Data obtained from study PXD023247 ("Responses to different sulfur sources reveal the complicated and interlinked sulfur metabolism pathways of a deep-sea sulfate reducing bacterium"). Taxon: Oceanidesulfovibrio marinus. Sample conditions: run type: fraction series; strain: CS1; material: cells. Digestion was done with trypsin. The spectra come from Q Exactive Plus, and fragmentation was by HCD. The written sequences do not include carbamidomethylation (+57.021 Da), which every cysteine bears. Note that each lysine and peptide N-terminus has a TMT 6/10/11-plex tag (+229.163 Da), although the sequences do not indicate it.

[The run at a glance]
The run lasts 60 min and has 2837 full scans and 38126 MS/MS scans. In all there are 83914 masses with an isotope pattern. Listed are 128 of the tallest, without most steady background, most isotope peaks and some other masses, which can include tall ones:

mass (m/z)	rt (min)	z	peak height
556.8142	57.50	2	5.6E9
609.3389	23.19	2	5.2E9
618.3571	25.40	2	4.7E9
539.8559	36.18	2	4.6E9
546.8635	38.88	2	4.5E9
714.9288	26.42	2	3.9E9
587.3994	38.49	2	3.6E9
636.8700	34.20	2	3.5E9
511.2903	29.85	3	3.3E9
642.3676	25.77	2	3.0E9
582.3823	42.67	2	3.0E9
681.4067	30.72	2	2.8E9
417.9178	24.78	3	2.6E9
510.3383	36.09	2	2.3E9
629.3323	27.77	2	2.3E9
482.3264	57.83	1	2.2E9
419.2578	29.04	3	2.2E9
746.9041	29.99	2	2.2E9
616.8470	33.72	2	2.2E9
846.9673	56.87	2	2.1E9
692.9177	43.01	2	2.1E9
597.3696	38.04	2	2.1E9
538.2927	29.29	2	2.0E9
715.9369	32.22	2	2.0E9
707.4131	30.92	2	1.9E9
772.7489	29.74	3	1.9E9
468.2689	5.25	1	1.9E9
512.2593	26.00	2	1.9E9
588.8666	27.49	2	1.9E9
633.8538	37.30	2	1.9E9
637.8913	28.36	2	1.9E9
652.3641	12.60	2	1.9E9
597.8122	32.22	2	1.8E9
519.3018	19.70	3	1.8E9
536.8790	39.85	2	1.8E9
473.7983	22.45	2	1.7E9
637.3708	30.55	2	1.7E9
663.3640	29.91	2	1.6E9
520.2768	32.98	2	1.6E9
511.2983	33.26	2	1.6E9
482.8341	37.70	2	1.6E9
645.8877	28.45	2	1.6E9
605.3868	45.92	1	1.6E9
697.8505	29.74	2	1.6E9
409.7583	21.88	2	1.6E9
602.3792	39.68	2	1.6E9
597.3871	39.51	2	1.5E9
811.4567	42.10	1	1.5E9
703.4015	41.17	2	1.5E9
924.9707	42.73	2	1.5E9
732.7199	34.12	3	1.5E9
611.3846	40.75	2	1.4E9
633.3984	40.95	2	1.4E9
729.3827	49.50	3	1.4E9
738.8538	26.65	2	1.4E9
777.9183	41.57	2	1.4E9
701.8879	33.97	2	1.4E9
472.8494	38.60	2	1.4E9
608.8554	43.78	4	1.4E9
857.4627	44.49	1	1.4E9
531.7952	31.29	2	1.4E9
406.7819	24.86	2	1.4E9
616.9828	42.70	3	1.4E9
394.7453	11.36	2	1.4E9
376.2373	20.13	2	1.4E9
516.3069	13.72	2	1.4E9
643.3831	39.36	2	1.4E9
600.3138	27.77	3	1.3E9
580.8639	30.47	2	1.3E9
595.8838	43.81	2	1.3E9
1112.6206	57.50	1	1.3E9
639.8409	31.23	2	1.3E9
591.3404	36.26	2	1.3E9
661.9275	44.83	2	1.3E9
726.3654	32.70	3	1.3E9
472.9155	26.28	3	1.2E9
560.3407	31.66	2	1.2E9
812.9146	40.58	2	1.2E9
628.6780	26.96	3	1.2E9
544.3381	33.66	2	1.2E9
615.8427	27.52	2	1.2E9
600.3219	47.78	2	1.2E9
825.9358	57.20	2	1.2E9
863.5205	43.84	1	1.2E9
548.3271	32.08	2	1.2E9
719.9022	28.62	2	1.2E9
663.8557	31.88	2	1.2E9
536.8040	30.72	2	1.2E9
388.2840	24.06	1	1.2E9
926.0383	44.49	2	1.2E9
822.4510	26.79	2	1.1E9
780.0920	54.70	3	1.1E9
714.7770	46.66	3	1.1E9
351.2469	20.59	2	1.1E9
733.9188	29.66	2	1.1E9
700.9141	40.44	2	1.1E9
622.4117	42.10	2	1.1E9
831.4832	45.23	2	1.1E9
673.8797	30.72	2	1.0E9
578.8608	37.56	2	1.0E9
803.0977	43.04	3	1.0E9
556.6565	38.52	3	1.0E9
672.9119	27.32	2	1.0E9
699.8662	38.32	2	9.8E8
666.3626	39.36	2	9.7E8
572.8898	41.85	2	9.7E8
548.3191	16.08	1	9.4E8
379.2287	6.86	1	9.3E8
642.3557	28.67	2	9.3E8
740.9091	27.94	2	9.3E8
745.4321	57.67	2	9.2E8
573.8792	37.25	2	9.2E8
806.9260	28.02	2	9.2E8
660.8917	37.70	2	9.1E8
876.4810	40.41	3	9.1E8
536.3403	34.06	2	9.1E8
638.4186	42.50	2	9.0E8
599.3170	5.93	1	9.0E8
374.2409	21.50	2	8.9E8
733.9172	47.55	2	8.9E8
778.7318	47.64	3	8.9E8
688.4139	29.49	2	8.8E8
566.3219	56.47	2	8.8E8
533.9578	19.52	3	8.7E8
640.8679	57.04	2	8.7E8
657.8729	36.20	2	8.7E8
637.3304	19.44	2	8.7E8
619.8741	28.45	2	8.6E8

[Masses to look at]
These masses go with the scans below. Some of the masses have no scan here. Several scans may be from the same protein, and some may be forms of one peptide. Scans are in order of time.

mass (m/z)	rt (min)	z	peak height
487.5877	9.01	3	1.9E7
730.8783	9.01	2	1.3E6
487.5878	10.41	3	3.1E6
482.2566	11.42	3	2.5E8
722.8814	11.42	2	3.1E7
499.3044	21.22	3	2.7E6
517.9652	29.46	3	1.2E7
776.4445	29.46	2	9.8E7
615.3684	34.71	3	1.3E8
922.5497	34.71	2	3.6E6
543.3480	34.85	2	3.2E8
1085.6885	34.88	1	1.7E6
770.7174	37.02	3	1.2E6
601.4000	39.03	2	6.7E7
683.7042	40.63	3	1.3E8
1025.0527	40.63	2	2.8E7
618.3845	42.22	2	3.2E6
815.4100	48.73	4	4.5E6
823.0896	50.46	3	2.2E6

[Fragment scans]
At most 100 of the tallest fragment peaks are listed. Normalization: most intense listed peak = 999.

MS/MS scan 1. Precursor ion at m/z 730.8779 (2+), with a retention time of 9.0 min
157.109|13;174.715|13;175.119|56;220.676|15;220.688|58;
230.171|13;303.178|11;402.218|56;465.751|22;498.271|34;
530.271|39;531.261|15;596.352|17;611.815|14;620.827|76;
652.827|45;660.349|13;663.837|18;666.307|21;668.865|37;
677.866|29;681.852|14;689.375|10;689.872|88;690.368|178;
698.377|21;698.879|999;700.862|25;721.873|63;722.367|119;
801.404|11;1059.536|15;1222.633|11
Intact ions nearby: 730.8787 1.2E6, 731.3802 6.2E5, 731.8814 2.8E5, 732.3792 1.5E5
Peptide call: GDENRPM[+15.9949]LQR
How sure: 0.99
Protein: Threonine--tRNA ligase (thrS, A0ABX6NJM7)
Labelled peaks:
m/z 157.109: y1-18
m/z 175.119: y1
m/z 230.171: tag ion
m/z 303.178: y2
m/z 402.218: b2
m/z 465.751: y7^2+
m/z 498.271: y8-64^2+
m/z 530.271: y8^2+
m/z 531.261: b3
m/z 596.352: y5-64
m/z 660.349: y5
m/z 698.879: precursor-64^2+
m/z 721.873: precursor-18^2+
m/z 722.367: precursor-17^2+
m/z 801.404: b5
m/z 1059.536: y8
m/z 1222.633: b9-64

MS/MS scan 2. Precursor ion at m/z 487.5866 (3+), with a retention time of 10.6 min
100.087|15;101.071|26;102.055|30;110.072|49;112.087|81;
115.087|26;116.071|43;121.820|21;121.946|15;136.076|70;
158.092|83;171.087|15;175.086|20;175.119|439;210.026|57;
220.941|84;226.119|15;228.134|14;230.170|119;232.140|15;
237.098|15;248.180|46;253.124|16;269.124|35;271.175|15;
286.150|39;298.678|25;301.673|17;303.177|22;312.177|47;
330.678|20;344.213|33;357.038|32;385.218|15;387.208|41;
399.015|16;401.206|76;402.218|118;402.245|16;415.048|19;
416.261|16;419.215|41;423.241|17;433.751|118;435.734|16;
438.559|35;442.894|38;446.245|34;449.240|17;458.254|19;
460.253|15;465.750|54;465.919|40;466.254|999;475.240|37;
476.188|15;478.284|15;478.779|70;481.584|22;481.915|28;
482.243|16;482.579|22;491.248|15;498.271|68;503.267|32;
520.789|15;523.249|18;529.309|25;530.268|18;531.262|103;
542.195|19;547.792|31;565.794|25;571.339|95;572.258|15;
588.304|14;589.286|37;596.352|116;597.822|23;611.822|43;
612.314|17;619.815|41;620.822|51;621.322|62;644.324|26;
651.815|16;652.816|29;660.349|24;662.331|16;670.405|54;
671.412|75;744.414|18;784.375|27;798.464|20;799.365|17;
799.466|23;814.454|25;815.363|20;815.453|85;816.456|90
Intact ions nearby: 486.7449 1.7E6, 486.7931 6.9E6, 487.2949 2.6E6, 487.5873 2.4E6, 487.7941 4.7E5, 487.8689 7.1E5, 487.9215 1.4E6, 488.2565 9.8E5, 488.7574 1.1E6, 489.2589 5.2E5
The same neutral mass as scan 1, in a different charge state, but 2 min later. The peaks in common include that scan's b2, b3, y1, y2, y5, y7^2+ and y8^2+.
Peptide call: GDENRPM[+15.9949]LQR
How sure: 0.99
Protein: Threonine--tRNA ligase (thrS, A0ABX6NJM7)
Labelled peaks:
m/z 101.071: imm Q
m/z 102.055: imm E
m/z 112.087: imm R-17
m/z 158.092: y1-17
m/z 175.119: y1
m/z 230.170: tag ion
m/z 286.150: y2-17
m/z 298.678: y5-64^2+
m/z 303.177: y2
m/z 330.678: y5^2+
m/z 401.206: b5^2+
m/z 402.218: b2
m/z 416.261: y3
m/z 433.751: y7-64^2+
m/z 465.750: y7^2+
m/z 466.254: precursor-64^3+
m/z 481.584: precursor-18^3+
m/z 481.915: precursor-17^3+
m/z 498.271: y8-64^2+
m/z 503.267: a3
m/z 523.249: b7^2+
m/z 530.268: y8^2+
m/z 531.262: b3
m/z 596.352: y5-64
m/z 660.349: y5
m/z 784.375: b5-17
m/z 816.456: y6

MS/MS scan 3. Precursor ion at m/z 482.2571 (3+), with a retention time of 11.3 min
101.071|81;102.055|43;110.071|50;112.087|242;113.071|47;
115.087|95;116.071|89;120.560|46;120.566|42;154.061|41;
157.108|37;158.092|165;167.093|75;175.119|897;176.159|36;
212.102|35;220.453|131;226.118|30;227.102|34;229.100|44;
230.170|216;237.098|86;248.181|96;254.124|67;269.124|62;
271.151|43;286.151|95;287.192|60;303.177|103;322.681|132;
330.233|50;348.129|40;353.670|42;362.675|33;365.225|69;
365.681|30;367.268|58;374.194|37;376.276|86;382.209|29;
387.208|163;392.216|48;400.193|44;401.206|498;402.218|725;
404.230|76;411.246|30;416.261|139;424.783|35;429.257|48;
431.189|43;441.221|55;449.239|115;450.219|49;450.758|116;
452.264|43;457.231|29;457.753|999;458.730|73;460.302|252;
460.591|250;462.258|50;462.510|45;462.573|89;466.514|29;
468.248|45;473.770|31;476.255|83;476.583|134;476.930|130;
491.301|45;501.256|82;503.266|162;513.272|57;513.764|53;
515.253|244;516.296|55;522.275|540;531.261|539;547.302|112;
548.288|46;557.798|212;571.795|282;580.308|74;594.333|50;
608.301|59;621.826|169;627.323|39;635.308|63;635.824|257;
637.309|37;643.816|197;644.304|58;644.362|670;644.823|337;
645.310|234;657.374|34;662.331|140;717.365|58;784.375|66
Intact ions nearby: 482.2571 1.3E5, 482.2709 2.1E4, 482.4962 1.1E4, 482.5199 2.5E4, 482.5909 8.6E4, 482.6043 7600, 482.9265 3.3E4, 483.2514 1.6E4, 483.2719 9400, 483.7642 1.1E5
Against scan 2, this peptide measures about 15.99 Da lighter. The peaks in common include scan 2's b2, b3, b5^2+, y1, y2 and y3. Shifted by that mass, divided by the ion's charge: scan 2's b7^2+ to 515.253, y5^2+ to 322.681, y7^2+ to 457.753, y8^2+ to 522.275.
Peptide call: GDENRPMLQR
How sure: 0.99
Protein: Threonine--tRNA ligase (thrS, A0ABX6NJM7)
Labelled peaks:
m/z 101.071: imm Q
m/z 102.055: imm E
m/z 112.087: imm R-17
m/z 157.108: y1-18
m/z 158.092: y1-17
m/z 175.119: y1
m/z 229.100: int. PM
m/z 230.170: tag ion
m/z 271.151: int. NR
m/z 286.151: y2-17
m/z 287.192: b1
m/z 303.177: y2
m/z 322.681: y5^2+
m/z 392.216: y6-17^2+
m/z 400.193: int. ENR
m/z 401.206: b5^2+
m/z 402.218: b2
m/z 416.261: y3
m/z 441.221: b6-17^2+
m/z 449.239: y7-17^2+
m/z 457.753: y7^2+
m/z 476.255: precursor-18^3+
m/z 476.583: precursor-17^3+
m/z 503.266: a3
m/z 513.272: y8-18^2+
m/z 513.764: y8-17^2+
m/z 515.253: b7^2+
m/z 522.275: y8^2+
m/z 531.261: b3
m/z 547.302: y4
m/z 571.795: b8^2+
m/z 627.323: y5-17
m/z 635.824: b9^2+
m/z 645.310: b4
m/z 784.375: b5-17

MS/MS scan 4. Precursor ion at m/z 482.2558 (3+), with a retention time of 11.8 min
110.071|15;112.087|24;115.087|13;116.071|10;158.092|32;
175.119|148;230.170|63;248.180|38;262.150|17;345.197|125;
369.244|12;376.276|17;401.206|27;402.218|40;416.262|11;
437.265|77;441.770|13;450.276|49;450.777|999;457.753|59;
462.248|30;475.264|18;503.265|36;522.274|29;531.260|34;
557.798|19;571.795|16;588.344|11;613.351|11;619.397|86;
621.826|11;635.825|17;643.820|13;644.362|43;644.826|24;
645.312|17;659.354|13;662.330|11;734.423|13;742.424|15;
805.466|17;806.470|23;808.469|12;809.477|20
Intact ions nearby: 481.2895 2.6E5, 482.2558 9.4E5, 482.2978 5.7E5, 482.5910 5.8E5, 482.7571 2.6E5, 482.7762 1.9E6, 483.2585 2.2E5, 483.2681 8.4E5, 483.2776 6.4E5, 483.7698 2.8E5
The same precursor as scan 3. The peaks in common include scan 3's b3, b5^2+, b8^2+, b9^2+, y1, y3, y7^2+ and y8^2+.
Peptide call: GDENRPMLQR
How sure: 0.99
Protein: Threonine--tRNA ligase (thrS, A0ABX6NJM7)
Labelled peaks:
m/z 112.087: imm R-17
m/z 158.092: y1-17
m/z 175.119: y1
m/z 230.170: tag ion
m/z 401.206: b5^2+
m/z 402.218: b2
m/z 416.262: y3
m/z 457.753: y7^2+
m/z 503.265: a3
m/z 522.274: y8^2+
m/z 531.260: b3
m/z 571.795: b8^2+
m/z 635.825: b9^2+

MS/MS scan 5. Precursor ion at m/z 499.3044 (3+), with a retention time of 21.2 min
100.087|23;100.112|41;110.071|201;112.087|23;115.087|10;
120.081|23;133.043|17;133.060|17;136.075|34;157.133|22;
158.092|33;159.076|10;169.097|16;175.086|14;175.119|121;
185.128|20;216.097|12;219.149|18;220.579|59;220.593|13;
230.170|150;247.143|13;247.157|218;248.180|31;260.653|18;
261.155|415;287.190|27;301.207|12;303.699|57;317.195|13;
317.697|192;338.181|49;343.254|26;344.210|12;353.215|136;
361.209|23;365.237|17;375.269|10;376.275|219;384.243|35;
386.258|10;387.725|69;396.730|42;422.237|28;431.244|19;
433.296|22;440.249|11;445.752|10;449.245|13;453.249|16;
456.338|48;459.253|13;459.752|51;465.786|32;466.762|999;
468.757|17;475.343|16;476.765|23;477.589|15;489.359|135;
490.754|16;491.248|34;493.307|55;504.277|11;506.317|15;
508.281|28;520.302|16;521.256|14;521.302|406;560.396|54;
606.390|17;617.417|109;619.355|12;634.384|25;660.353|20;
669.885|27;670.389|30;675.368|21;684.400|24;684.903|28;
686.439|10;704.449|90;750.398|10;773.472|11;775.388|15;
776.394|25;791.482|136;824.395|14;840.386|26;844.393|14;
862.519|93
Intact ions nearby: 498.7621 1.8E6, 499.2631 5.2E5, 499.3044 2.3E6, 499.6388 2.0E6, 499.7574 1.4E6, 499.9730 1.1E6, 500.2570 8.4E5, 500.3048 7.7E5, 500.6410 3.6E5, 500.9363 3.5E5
Peptide call: GPHIASSGALK
How sure: 0.99
Protein: Threonine--tRNA ligase (thrS, A0ABX6NJM7)
Labelled peaks:
m/z 110.071: imm H
m/z 157.133: int. IA-28
m/z 159.076: int. AS
m/z 185.128: int. IA
m/z 216.097: int. SGA
m/z 230.170: tag ion
m/z 261.155: b3^2+
m/z 287.190: b1
m/z 317.697: b4^2+
m/z 344.210: b5-18^2+
m/z 353.215: b5^2+
m/z 376.275: y1
m/z 384.243: b2
m/z 387.725: b6-18^2+
m/z 396.730: b6^2+
m/z 431.244: b7-18^2+
m/z 440.249: b7^2+
m/z 459.752: b8-18^2+
m/z 468.757: b8^2+
m/z 489.359: y2
m/z 504.277: b9^2+
m/z 521.302: b3
m/z 560.396: y3
m/z 606.390: a4
m/z 617.417: y4
m/z 634.384: b4
m/z 686.439: y5-18
m/z 704.449: y5
m/z 773.472: y6-18
m/z 791.482: y6
m/z 862.519: y7

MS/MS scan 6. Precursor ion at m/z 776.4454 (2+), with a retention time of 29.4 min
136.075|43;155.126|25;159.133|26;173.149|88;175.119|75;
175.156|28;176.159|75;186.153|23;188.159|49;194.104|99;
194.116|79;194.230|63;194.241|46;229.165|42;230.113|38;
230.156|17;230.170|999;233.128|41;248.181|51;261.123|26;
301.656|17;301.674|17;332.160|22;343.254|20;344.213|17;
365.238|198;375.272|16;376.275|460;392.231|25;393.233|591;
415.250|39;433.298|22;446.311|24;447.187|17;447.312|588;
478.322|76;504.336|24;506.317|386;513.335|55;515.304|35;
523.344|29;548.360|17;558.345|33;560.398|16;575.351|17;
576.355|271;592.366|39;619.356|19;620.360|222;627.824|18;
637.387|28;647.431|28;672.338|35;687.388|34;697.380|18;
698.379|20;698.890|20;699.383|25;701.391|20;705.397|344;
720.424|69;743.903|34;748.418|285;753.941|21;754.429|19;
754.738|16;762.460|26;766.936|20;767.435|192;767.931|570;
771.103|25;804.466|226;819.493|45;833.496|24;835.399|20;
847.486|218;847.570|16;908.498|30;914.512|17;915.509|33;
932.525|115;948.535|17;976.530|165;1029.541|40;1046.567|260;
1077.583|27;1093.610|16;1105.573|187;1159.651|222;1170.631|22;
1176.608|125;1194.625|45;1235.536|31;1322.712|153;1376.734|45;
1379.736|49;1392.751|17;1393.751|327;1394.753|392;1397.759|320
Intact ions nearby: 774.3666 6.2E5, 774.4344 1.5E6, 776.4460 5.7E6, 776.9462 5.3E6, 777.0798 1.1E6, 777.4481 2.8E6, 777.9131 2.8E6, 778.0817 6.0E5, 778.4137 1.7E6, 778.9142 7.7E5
Peptide call: YLNQVEEAK
How sure: 0.99
Protein: Threonine--tRNA ligase (thrS, A0ABX6NJM7)
Labelled peaks:
m/z 136.075: imm Y
m/z 230.170: tag ion
m/z 365.238: a1
m/z 376.275: y1
m/z 393.233: b1
m/z 447.312: y2
m/z 478.322: a2
m/z 506.317: b2
m/z 558.345: y3-18
m/z 576.355: y3
m/z 592.366: a3
m/z 620.360: b3
m/z 687.388: y4-18
m/z 705.397: y4
m/z 720.424: a4
m/z 748.418: b4
m/z 767.435: precursor-18^2+
m/z 767.931: precursor-17^2+
m/z 804.466: y5
m/z 819.493: a5
m/z 847.486: b5
m/z 914.512: y6-18
m/z 932.525: y6
m/z 948.535: a6
m/z 976.530: b6
m/z 1029.541: y7-17
m/z 1046.567: y7
m/z 1077.583: a7
m/z 1105.573: b7
m/z 1159.651: y8
m/z 1176.608: b8

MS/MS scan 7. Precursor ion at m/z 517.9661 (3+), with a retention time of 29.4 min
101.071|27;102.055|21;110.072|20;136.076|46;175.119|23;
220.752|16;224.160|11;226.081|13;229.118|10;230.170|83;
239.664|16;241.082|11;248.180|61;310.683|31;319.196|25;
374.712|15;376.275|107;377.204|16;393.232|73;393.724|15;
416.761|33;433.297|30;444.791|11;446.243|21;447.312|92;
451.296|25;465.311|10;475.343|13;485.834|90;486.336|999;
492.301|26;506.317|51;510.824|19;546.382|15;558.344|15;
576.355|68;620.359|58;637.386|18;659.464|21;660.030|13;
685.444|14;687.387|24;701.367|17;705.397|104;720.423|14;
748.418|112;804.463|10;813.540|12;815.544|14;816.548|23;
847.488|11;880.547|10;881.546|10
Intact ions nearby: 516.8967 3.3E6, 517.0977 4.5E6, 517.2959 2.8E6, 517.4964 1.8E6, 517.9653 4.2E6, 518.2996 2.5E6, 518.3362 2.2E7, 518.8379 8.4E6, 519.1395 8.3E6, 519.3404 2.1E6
Same neutral mass as scan 6, at another charge and at about the same time. Recurring here: scan 6's b3, b4, b5, y1, y2, y3, y4 and y5.
Peptide call: YLNQVEEAK
How sure: 0.99
Protein: Threonine--tRNA ligase (thrS, A0ABX6NJM7)
Labelled peaks:
m/z 101.071: imm Q
m/z 102.055: imm E
m/z 136.076: imm Y
m/z 224.160: y2^2+
m/z 230.170: tag ion
m/z 376.275: y1
m/z 393.232: b1
m/z 447.312: y2
m/z 506.317: b2
m/z 558.344: y3-18
m/z 576.355: y3
m/z 620.359: b3
m/z 687.387: y4-18
m/z 705.397: y4
m/z 720.423: a4
m/z 748.418: b4
m/z 804.463: y5
m/z 847.488: b5

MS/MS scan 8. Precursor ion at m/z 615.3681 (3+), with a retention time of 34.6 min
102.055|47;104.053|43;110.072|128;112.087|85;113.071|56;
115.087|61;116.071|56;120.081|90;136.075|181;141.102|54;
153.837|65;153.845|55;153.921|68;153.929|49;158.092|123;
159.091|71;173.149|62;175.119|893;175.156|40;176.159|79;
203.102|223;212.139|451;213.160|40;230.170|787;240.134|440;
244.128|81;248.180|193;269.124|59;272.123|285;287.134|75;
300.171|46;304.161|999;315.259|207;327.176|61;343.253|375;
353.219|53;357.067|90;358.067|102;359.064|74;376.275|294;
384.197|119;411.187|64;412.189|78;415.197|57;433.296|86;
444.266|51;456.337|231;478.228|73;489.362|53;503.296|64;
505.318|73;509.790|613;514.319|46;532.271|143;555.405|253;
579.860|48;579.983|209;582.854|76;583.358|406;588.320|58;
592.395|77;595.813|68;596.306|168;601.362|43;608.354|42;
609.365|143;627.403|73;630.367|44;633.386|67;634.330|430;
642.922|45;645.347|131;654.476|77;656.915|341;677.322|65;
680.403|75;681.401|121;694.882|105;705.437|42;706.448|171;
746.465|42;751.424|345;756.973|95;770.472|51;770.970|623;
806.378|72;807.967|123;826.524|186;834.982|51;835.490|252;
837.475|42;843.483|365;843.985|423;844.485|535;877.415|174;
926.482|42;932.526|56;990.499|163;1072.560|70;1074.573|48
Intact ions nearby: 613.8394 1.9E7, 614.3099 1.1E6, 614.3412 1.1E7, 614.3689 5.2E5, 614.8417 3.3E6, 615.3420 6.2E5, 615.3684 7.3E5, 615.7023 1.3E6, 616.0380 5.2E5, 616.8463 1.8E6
Peptide call: ILVVGDKEVEER
How sure: 0.99
Protein: Threonine--tRNA ligase (thrS, A0ABX6NJM7)
Labelled peaks:
m/z 102.055: imm E
m/z 112.087: imm R-17
m/z 158.092: y1-17
m/z 175.119: y1
m/z 213.160: int. LV
m/z 230.170: tag ion
m/z 272.123: int. VGD
m/z 287.134: y2-17
m/z 304.161: y2
m/z 315.259: a1
m/z 343.253: b1
m/z 415.197: y3-18
m/z 456.337: b2
m/z 509.790: y6^2+
m/z 532.271: y4
m/z 555.405: b3
m/z 592.395: b7^2+
m/z 595.813: y8^2+
m/z 609.365: precursor-18^3+
m/z 645.347: y9^2+
m/z 654.476: b4
m/z 656.915: b8^2+
m/z 694.882: y10^2+
m/z 706.448: b9^2+
m/z 751.424: y11^2+
m/z 770.970: b10^2+
m/z 826.524: b6
m/z 835.490: b11^2+

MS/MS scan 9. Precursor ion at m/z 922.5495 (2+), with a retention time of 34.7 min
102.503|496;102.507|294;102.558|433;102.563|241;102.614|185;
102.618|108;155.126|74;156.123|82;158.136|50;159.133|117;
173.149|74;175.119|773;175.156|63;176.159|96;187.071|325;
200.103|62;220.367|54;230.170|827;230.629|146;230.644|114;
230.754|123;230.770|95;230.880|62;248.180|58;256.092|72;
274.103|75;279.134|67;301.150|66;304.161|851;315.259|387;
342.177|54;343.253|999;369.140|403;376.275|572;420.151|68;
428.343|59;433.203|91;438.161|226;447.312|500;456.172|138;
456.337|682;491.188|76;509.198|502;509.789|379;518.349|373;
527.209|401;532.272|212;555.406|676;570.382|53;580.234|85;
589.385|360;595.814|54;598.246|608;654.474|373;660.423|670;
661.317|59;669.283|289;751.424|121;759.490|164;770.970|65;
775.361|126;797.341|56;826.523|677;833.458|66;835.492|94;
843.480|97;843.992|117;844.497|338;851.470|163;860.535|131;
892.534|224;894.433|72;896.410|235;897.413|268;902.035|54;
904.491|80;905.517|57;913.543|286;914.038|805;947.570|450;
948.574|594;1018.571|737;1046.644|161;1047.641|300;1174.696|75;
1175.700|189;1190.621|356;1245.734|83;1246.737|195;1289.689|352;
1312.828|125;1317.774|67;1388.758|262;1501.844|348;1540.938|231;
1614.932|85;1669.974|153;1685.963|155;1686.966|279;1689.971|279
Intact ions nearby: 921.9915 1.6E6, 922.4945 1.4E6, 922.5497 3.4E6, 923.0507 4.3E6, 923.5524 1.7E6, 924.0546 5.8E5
Same neutral mass as scan 8, at another charge and at about the same time. Shared peaks include that scan's b10^2+, b11^2+, y1, y2, y4, y6^2+, y8^2+ and y11^2+.
Peptide call: ILVVGDKEVEER
How sure: 0.99
Protein: Threonine--tRNA ligase (thrS, A0ABX6NJM7)
Labelled peaks:
m/z 175.119: y1
m/z 230.170: tag ion
m/z 304.161: y2
m/z 315.259: a1
m/z 343.253: b1
m/z 428.343: a2
m/z 433.203: y3
m/z 456.337: b2
m/z 509.789: y6^2+
m/z 532.272: y4
m/z 555.406: b3
m/z 595.814: y8^2+
m/z 654.474: b4
m/z 661.317: y5
m/z 751.424: y11^2+
m/z 770.970: b10^2+
m/z 826.523: b6
m/z 835.492: b11^2+
m/z 913.543: precursor-18^2+
m/z 914.038: precursor-17^2+
m/z 1018.571: y6
m/z 1190.621: y8
m/z 1289.689: y9
m/z 1312.828: b8
m/z 1388.758: y10
m/z 1501.844: y11
m/z 1540.938: b10
m/z 1669.974: b11

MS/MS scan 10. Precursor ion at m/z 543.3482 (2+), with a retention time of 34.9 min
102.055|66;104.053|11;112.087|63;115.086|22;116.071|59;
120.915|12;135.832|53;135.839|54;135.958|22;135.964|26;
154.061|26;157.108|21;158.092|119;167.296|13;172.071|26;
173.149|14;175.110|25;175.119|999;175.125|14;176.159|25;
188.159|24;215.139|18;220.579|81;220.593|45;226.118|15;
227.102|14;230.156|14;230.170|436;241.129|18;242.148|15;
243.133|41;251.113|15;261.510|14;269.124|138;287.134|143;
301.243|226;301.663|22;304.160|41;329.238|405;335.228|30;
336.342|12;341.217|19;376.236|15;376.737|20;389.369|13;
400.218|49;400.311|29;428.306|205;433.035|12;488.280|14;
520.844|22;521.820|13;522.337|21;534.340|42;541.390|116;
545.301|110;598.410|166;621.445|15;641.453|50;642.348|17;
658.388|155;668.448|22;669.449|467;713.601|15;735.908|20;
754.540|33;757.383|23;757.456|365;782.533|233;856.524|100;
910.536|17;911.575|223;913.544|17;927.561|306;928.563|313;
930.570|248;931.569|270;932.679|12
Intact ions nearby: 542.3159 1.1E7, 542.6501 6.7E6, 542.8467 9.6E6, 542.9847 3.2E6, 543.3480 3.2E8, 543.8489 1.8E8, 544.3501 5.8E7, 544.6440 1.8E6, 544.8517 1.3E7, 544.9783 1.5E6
Peptide call: VVLGAIER
How sure: 0.99
Protein: Threonine--tRNA ligase (thrS, A0ABX6NJM7)
Labelled peaks:
m/z 102.055: imm E
m/z 112.087: imm R-17
m/z 157.108: y1-18
m/z 158.092: y1-17
m/z 175.119: y1
m/z 215.139: int. IE-28
m/z 230.170: tag ion
m/z 242.148: int. LGA
m/z 243.133: int. IE
m/z 287.134: y2-17
m/z 301.243: a1
m/z 304.160: y2
m/z 329.238: b1
m/z 341.217: int. VLGA
m/z 400.218: y3-17
m/z 400.311: a2
m/z 428.306: b2
m/z 488.280: y4
m/z 534.340: precursor-18^2+
m/z 541.390: b3
m/z 545.301: y5
m/z 598.410: b4
m/z 641.453: a5
m/z 658.388: y6
m/z 669.449: b5
m/z 754.540: a6
m/z 757.456: y7
m/z 782.533: b6
m/z 911.575: b7

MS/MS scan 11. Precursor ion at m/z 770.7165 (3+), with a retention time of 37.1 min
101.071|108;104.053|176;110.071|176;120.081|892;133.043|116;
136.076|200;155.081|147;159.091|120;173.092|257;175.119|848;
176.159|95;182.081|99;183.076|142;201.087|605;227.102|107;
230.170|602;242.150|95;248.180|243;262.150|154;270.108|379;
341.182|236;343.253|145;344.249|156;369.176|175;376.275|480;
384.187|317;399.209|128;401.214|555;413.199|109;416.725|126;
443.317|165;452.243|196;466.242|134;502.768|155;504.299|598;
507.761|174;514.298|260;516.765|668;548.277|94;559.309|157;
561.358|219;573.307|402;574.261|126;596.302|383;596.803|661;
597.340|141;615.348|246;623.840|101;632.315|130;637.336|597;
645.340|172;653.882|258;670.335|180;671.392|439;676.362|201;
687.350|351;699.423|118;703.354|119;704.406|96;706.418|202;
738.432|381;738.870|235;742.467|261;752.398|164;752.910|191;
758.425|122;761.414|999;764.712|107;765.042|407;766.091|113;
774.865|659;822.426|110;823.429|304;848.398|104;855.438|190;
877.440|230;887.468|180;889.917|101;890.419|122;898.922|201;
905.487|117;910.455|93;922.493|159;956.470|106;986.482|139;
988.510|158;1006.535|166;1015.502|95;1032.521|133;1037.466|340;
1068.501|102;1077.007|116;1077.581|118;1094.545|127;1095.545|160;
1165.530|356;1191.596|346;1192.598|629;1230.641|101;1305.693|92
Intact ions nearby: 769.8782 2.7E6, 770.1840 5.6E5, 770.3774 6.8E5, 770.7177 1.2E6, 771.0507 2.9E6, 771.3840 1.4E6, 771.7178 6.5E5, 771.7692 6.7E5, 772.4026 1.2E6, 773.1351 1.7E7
Peptide call: RWQCATIQCDFTLPER
How sure: 0.99
Protein: Threonine--tRNA ligase (thrS, A0ABX6NJM7)
Labelled peaks:
m/z 101.071: imm Q
m/z 120.081: imm F
m/z 133.043: imm C(cam)
m/z 159.091: imm W
m/z 175.119: y1
m/z 230.170: tag ion
m/z 384.187: y3-17
m/z 401.214: y3
m/z 466.242: b5^2+
m/z 507.761: b6-18^2+
m/z 514.298: y4
m/z 516.765: b6^2+
m/z 573.307: b7^2+
m/z 574.261: y9-18^2+
m/z 597.340: y5-18
m/z 615.348: y5
m/z 637.336: b8^2+
m/z 764.712: precursor-18^3+
m/z 765.042: precursor-17^3+
m/z 774.865: b10^2+
m/z 848.398: b11^2+
m/z 877.440: y7
m/z 889.917: b12-18^2+
m/z 890.419: b12-18^2+ iso1
m/z 898.922: b12^2+
m/z 1015.502: b6-17
m/z 1032.521: b6
m/z 1037.466: y8
m/z 1165.530: y9

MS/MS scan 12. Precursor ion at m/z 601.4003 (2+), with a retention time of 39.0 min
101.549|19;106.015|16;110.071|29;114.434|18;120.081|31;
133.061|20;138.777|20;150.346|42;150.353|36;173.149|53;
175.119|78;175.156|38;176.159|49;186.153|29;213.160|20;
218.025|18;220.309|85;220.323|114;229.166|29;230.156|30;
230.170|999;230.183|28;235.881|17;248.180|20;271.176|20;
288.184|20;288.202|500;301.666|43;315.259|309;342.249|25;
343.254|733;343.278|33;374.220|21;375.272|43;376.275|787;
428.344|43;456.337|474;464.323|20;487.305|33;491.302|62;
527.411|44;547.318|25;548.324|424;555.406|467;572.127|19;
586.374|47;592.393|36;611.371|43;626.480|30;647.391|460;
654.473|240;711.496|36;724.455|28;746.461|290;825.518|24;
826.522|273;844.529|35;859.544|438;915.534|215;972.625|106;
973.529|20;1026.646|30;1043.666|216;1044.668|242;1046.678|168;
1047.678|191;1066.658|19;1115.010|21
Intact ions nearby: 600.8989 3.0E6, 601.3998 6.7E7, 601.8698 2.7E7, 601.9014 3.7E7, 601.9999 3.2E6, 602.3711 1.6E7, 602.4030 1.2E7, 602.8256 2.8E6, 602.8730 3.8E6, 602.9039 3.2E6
Compared with scan 8, the neutral mass is about 642.30 Da lighter. Recurring here: scan 8's b1, b2, b3, b4 and b6.
Peptide call: ILVVGDK
How sure: 0.99
Protein: Threonine--tRNA ligase (thrS, A0ABX6NJM7)
Labelled peaks:
m/z 213.160: int. LV
m/z 230.170: tag ion
m/z 315.259: a1
m/z 343.254: b1
m/z 376.275: y1
m/z 428.344: a2
m/z 456.337: b2
m/z 491.302: y2
m/z 527.411: a3
m/z 548.324: y3
m/z 555.406: b3
m/z 592.393: precursor-18^2+
m/z 626.480: a4
m/z 647.391: y4
m/z 654.473: b4
m/z 711.496: b5
m/z 746.461: y5
m/z 826.522: b6
m/z 859.544: y6

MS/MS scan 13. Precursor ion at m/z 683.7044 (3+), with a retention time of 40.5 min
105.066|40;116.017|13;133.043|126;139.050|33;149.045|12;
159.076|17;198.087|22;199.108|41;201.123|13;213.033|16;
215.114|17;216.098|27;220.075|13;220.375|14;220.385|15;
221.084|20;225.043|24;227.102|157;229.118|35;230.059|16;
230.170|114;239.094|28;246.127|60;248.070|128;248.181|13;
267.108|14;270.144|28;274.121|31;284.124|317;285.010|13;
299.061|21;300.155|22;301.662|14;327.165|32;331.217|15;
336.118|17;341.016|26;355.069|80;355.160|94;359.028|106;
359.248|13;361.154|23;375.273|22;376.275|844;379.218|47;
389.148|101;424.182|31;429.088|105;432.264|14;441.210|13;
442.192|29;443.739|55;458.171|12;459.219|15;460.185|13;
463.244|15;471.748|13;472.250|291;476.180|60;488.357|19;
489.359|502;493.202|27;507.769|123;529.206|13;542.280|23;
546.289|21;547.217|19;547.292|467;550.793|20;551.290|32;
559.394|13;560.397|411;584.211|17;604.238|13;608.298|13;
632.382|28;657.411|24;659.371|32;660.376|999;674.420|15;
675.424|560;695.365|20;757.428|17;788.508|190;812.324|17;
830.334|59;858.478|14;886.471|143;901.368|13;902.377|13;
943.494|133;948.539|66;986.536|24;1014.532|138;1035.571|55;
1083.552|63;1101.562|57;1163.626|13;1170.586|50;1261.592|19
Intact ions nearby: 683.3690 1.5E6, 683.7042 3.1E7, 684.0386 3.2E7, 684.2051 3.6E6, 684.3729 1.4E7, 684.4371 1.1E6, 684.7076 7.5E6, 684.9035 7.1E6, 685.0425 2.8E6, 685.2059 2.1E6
Peptide call: TTDIPEGASCLDALK
How sure: 0.99
Protein: Threonine--tRNA ligase (thrS, A0ABX6NJM7)
Labelled peaks:
m/z 133.043: imm C(cam)
m/z 159.076: int. AS
m/z 198.087: int. GAS-18
m/z 199.108: int. PE-28
m/z 201.123: int. DI-28
m/z 216.098: int. GAS
m/z 220.075: int. SC-28
m/z 227.102: int. PE
m/z 229.118: int. DI
m/z 230.059: int. SC-18
m/z 230.170: tag ion
m/z 246.127: int. CL-28
m/z 248.070: int. SC
m/z 274.121: int. CL
m/z 284.124: int. PEG
m/z 300.155: int. LDA
m/z 331.217: b1
m/z 355.160: int. PEGA
m/z 359.248: y1-17
m/z 361.154: int. SCL
m/z 376.275: y1
m/z 389.148: int. CLD
m/z 432.264: b2
m/z 442.192: int. PEGAS
m/z 460.185: int. CLDA
m/z 476.180: int. SCLD
m/z 489.359: y2
m/z 547.292: b3
m/z 560.397: y3
m/z 632.382: a4
m/z 657.411: y4-18
m/z 660.376: b4
m/z 675.424: y4
m/z 695.365: y11^2+
m/z 757.428: b5
m/z 788.508: y5
m/z 858.478: a6
m/z 886.471: b6
m/z 943.494: b7
m/z 948.539: y6
m/z 986.536: a8
m/z 1014.532: b8
m/z 1035.571: y7
m/z 1083.552: b9-18
m/z 1101.562: b9
m/z 1163.626: y9
m/z 1261.592: b10

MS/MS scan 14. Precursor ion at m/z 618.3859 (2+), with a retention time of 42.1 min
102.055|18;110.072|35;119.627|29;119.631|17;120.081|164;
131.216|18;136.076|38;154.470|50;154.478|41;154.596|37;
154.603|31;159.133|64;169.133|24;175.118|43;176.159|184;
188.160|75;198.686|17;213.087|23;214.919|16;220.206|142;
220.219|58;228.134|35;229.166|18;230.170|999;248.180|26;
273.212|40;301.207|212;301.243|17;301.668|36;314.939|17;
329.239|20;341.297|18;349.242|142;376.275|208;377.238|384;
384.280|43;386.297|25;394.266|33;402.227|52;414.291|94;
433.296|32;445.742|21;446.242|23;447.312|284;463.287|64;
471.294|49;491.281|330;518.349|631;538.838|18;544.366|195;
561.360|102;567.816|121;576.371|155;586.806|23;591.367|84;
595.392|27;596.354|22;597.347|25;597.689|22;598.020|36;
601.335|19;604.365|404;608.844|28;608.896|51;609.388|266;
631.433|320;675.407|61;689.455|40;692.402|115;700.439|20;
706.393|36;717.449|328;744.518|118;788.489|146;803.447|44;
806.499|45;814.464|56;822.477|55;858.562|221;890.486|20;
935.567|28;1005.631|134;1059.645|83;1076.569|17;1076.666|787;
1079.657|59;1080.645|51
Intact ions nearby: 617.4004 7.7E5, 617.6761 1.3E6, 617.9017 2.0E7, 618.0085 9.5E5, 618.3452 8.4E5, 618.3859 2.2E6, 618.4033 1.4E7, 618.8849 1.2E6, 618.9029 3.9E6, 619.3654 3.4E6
Peptide call: ALFMPAK
How sure: 0.99
Protein: FadR family transcriptional regulator (E8L03_18645, A0ABX6NL13)
Labelled peaks:
m/z 120.081: imm F
m/z 230.170: tag ion
m/z 273.212: a1
m/z 301.207: b1
m/z 376.275: y1
m/z 386.297: a2
m/z 414.291: b2
m/z 447.312: y2
m/z 544.366: y3
m/z 561.360: b3
m/z 675.407: y4
m/z 692.402: b4
m/z 822.477: y5
m/z 935.567: y6

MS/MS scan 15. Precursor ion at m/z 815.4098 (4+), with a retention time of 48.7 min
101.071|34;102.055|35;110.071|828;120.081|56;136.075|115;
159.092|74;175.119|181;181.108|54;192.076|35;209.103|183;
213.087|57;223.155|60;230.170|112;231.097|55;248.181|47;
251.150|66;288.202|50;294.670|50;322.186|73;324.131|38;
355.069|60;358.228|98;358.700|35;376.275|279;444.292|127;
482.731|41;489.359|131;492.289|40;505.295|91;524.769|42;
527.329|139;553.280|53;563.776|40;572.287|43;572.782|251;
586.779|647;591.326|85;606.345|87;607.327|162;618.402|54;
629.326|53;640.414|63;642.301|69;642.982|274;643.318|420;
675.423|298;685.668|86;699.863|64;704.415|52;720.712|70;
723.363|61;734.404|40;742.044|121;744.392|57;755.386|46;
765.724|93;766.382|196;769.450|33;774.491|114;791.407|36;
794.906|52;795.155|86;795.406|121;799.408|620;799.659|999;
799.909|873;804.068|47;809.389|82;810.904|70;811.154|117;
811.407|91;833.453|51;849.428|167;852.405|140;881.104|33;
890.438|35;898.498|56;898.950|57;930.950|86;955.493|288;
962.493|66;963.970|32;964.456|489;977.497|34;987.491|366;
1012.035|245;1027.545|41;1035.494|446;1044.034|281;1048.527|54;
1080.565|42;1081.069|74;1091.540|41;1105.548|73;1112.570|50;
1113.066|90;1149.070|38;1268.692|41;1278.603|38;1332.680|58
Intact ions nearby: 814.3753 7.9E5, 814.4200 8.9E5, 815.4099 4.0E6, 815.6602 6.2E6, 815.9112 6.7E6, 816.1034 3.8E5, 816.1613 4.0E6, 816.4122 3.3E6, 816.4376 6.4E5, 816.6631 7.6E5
Peptide call: QFTQDDAHILCRPDQLEEEIM[+15.9949]GVIR
How sure: 0.99
Protein: Threonine--tRNA ligase (thrS, A0ABX6NJM7)
Labelled peaks:
m/z 101.071: imm Q
m/z 102.055: imm E
m/z 110.071: imm H
m/z 120.081: imm F
m/z 175.119: y1
m/z 181.108: int. AH-28
m/z 209.103: int. AH
m/z 213.087: int. PD
m/z 223.155: int. HI-28
m/z 230.170: tag ion
m/z 251.150: int. HI
m/z 288.202: y2
m/z 322.186: int. AHI
m/z 324.131: int. DAH
m/z 358.228: b1
m/z 444.292: y4
m/z 505.295: b2
m/z 527.329: y5-64
m/z 572.287: b12^3+
m/z 586.779: b8^2+
m/z 591.326: y5
m/z 606.345: b3
m/z 640.414: y6-64
m/z 642.982: b14^3+
m/z 643.318: b9^2+
m/z 685.668: b15^3+
m/z 699.863: b10^2+
m/z 704.415: y6
m/z 723.363: b16^3+
m/z 734.404: b4
m/z 742.044: y18^3+
m/z 765.724: y19^3+
m/z 766.382: b17^3+
m/z 799.408: precursor-64^4+
m/z 799.659: precursor-64^4+ iso1
m/z 799.909: precursor-64^4+ iso2
m/z 804.068: y20^3+
m/z 809.389: b18^3+
m/z 810.904: precursor-18^4+
m/z 811.154: precursor-17^4+
m/z 811.407: precursor-17^4+ iso1
m/z 833.453: y7
m/z 849.428: b5
m/z 852.405: b19^3+
m/z 898.498: y8-64
m/z 898.950: y15-64^2+
m/z 930.950: y15^2+
m/z 955.493: y16-64^2+
m/z 962.493: y8
m/z 963.970: b14^2+
m/z 964.456: b6
m/z 987.491: y16^2+
m/z 1012.035: y17-64^2+
m/z 1027.545: y9-64
m/z 1035.494: b7
m/z 1044.034: y17^2+
m/z 1080.565: y18-64^2+
m/z 1081.069: y18-64^2+ iso1
m/z 1091.540: y9
m/z 1112.570: y18^2+
m/z 1113.066: y18^2+ iso1
m/z 1149.070: b17^2+
m/z 1268.692: y11-64
m/z 1332.680: y11

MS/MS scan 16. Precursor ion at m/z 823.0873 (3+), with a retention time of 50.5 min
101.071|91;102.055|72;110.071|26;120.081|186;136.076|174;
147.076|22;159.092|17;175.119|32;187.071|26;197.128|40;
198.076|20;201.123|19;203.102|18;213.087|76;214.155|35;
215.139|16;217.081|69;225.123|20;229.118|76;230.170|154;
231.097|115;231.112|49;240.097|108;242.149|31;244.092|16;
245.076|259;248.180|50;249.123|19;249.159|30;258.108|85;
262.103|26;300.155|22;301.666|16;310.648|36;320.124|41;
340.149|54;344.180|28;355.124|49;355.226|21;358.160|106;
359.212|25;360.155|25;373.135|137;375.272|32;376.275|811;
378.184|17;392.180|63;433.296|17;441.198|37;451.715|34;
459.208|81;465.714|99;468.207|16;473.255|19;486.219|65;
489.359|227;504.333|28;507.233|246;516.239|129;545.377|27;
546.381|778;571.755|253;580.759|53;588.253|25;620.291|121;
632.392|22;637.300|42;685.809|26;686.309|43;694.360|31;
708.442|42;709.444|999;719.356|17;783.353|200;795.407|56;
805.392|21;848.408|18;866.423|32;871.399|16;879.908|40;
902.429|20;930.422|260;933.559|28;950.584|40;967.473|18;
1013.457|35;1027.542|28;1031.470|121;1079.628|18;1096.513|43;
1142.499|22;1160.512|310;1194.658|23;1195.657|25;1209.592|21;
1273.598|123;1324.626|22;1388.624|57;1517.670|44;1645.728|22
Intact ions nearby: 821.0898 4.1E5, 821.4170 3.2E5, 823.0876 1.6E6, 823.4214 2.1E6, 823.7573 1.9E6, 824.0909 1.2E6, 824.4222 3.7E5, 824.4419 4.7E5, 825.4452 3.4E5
Peptide call: ENM[+15.9949]YFTEIDEQIYGIK
How sure: 0.99
Protein: Threonine--tRNA ligase (thrS, A0ABX6NJM7)
Labelled peaks:
m/z 101.071: imm Q
m/z 102.055: imm E
m/z 120.081: imm F
m/z 136.076: imm Y
m/z 201.123: int. ID-28
m/z 203.102: int. TE-28
m/z 213.087: int. TE-18
m/z 214.155: int. QI-28
m/z 217.081: int. DE-28
m/z 229.118: int. ID
m/z 230.170: tag ion
m/z 231.097: int. TE
m/z 231.112: int. FT-18
m/z 240.097: int. EQ-18
m/z 242.149: int. QI
m/z 245.076: int. DE
m/z 249.123: int. FT
m/z 258.108: int. EQ
m/z 340.149: int. EID-18
m/z 344.180: int. TEI
m/z 355.124: int. DEQ-18
m/z 355.226: y4^2+
m/z 358.160: int. EID
m/z 359.212: b1
m/z 373.135: int. DEQ
m/z 376.275: y1
m/z 459.208: int. TEID
m/z 473.255: b2
m/z 486.219: int. IDEQ
m/z 489.359: y2
m/z 546.381: y3
m/z 620.291: b3
m/z 709.444: y4
m/z 719.356: b4-64
m/z 783.353: b4
m/z 866.423: b5-64
m/z 902.429: a5
m/z 930.422: b5
m/z 933.559: y6-17
m/z 950.584: y6
m/z 967.473: b6-64
m/z 1013.457: b6-18
m/z 1031.470: b6
m/z 1079.628: y7
m/z 1096.513: b7-64
m/z 1142.499: b7-18
m/z 1160.512: b7
m/z 1194.658: y8
m/z 1195.657: y8 iso1
m/z 1209.592: b8-64
m/z 1273.598: b8
m/z 1324.626: b9-64
m/z 1388.624: b9
m/z 1517.670: b10
m/z 1645.728: b11

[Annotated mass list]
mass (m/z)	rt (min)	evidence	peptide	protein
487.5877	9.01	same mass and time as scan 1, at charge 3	GDENRPM[+15.9949]LQR	thrS
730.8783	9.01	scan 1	GDENRPM[+15.9949]LQR	thrS
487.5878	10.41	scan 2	GDENRPM[+15.9949]LQR	thrS
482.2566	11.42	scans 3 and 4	GDENRPMLQR	thrS
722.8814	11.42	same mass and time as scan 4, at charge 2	GDENRPMLQR	thrS
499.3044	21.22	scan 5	GPHIASSGALK	thrS
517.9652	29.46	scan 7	YLNQVEEAK	thrS
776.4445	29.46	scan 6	YLNQVEEAK	thrS
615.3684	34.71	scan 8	ILVVGDKEVEER	thrS
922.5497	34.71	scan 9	ILVVGDKEVEER	thrS
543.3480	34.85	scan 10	VVLGAIER	thrS
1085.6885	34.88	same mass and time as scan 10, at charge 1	VVLGAIER	thrS
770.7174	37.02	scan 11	RWQCATIQCDFTLPER	thrS
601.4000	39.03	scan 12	ILVVGDK	thrS
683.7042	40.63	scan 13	TTDIPEGASCLDALK	thrS
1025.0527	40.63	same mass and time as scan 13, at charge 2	TTDIPEGASCLDALK	thrS
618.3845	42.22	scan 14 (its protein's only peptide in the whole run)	ALFMPAK	FadR family transcriptional regulator (A0ABX6NL13) (rests on one peptide)
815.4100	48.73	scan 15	QFTQDDAHILCRPDQLEEEIM[+15.9949]GVIR	thrS
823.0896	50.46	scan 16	ENM[+15.9949]YFTEIDEQIYGIK	thrS

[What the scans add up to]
- Scans 1, 2, 3, 4, 5, 6, 7, 8, 9, 10, 11, 12, 13, 15 and 16: 10 peptides of Threonine--tRNA ligase (thrS, A0ABX6NJM7). These scans cover residues 9-23, 182-192, 206-215, 230-238, 314-329, 377-401, 475-490, 511-518 and 591-602 of its 651 residues.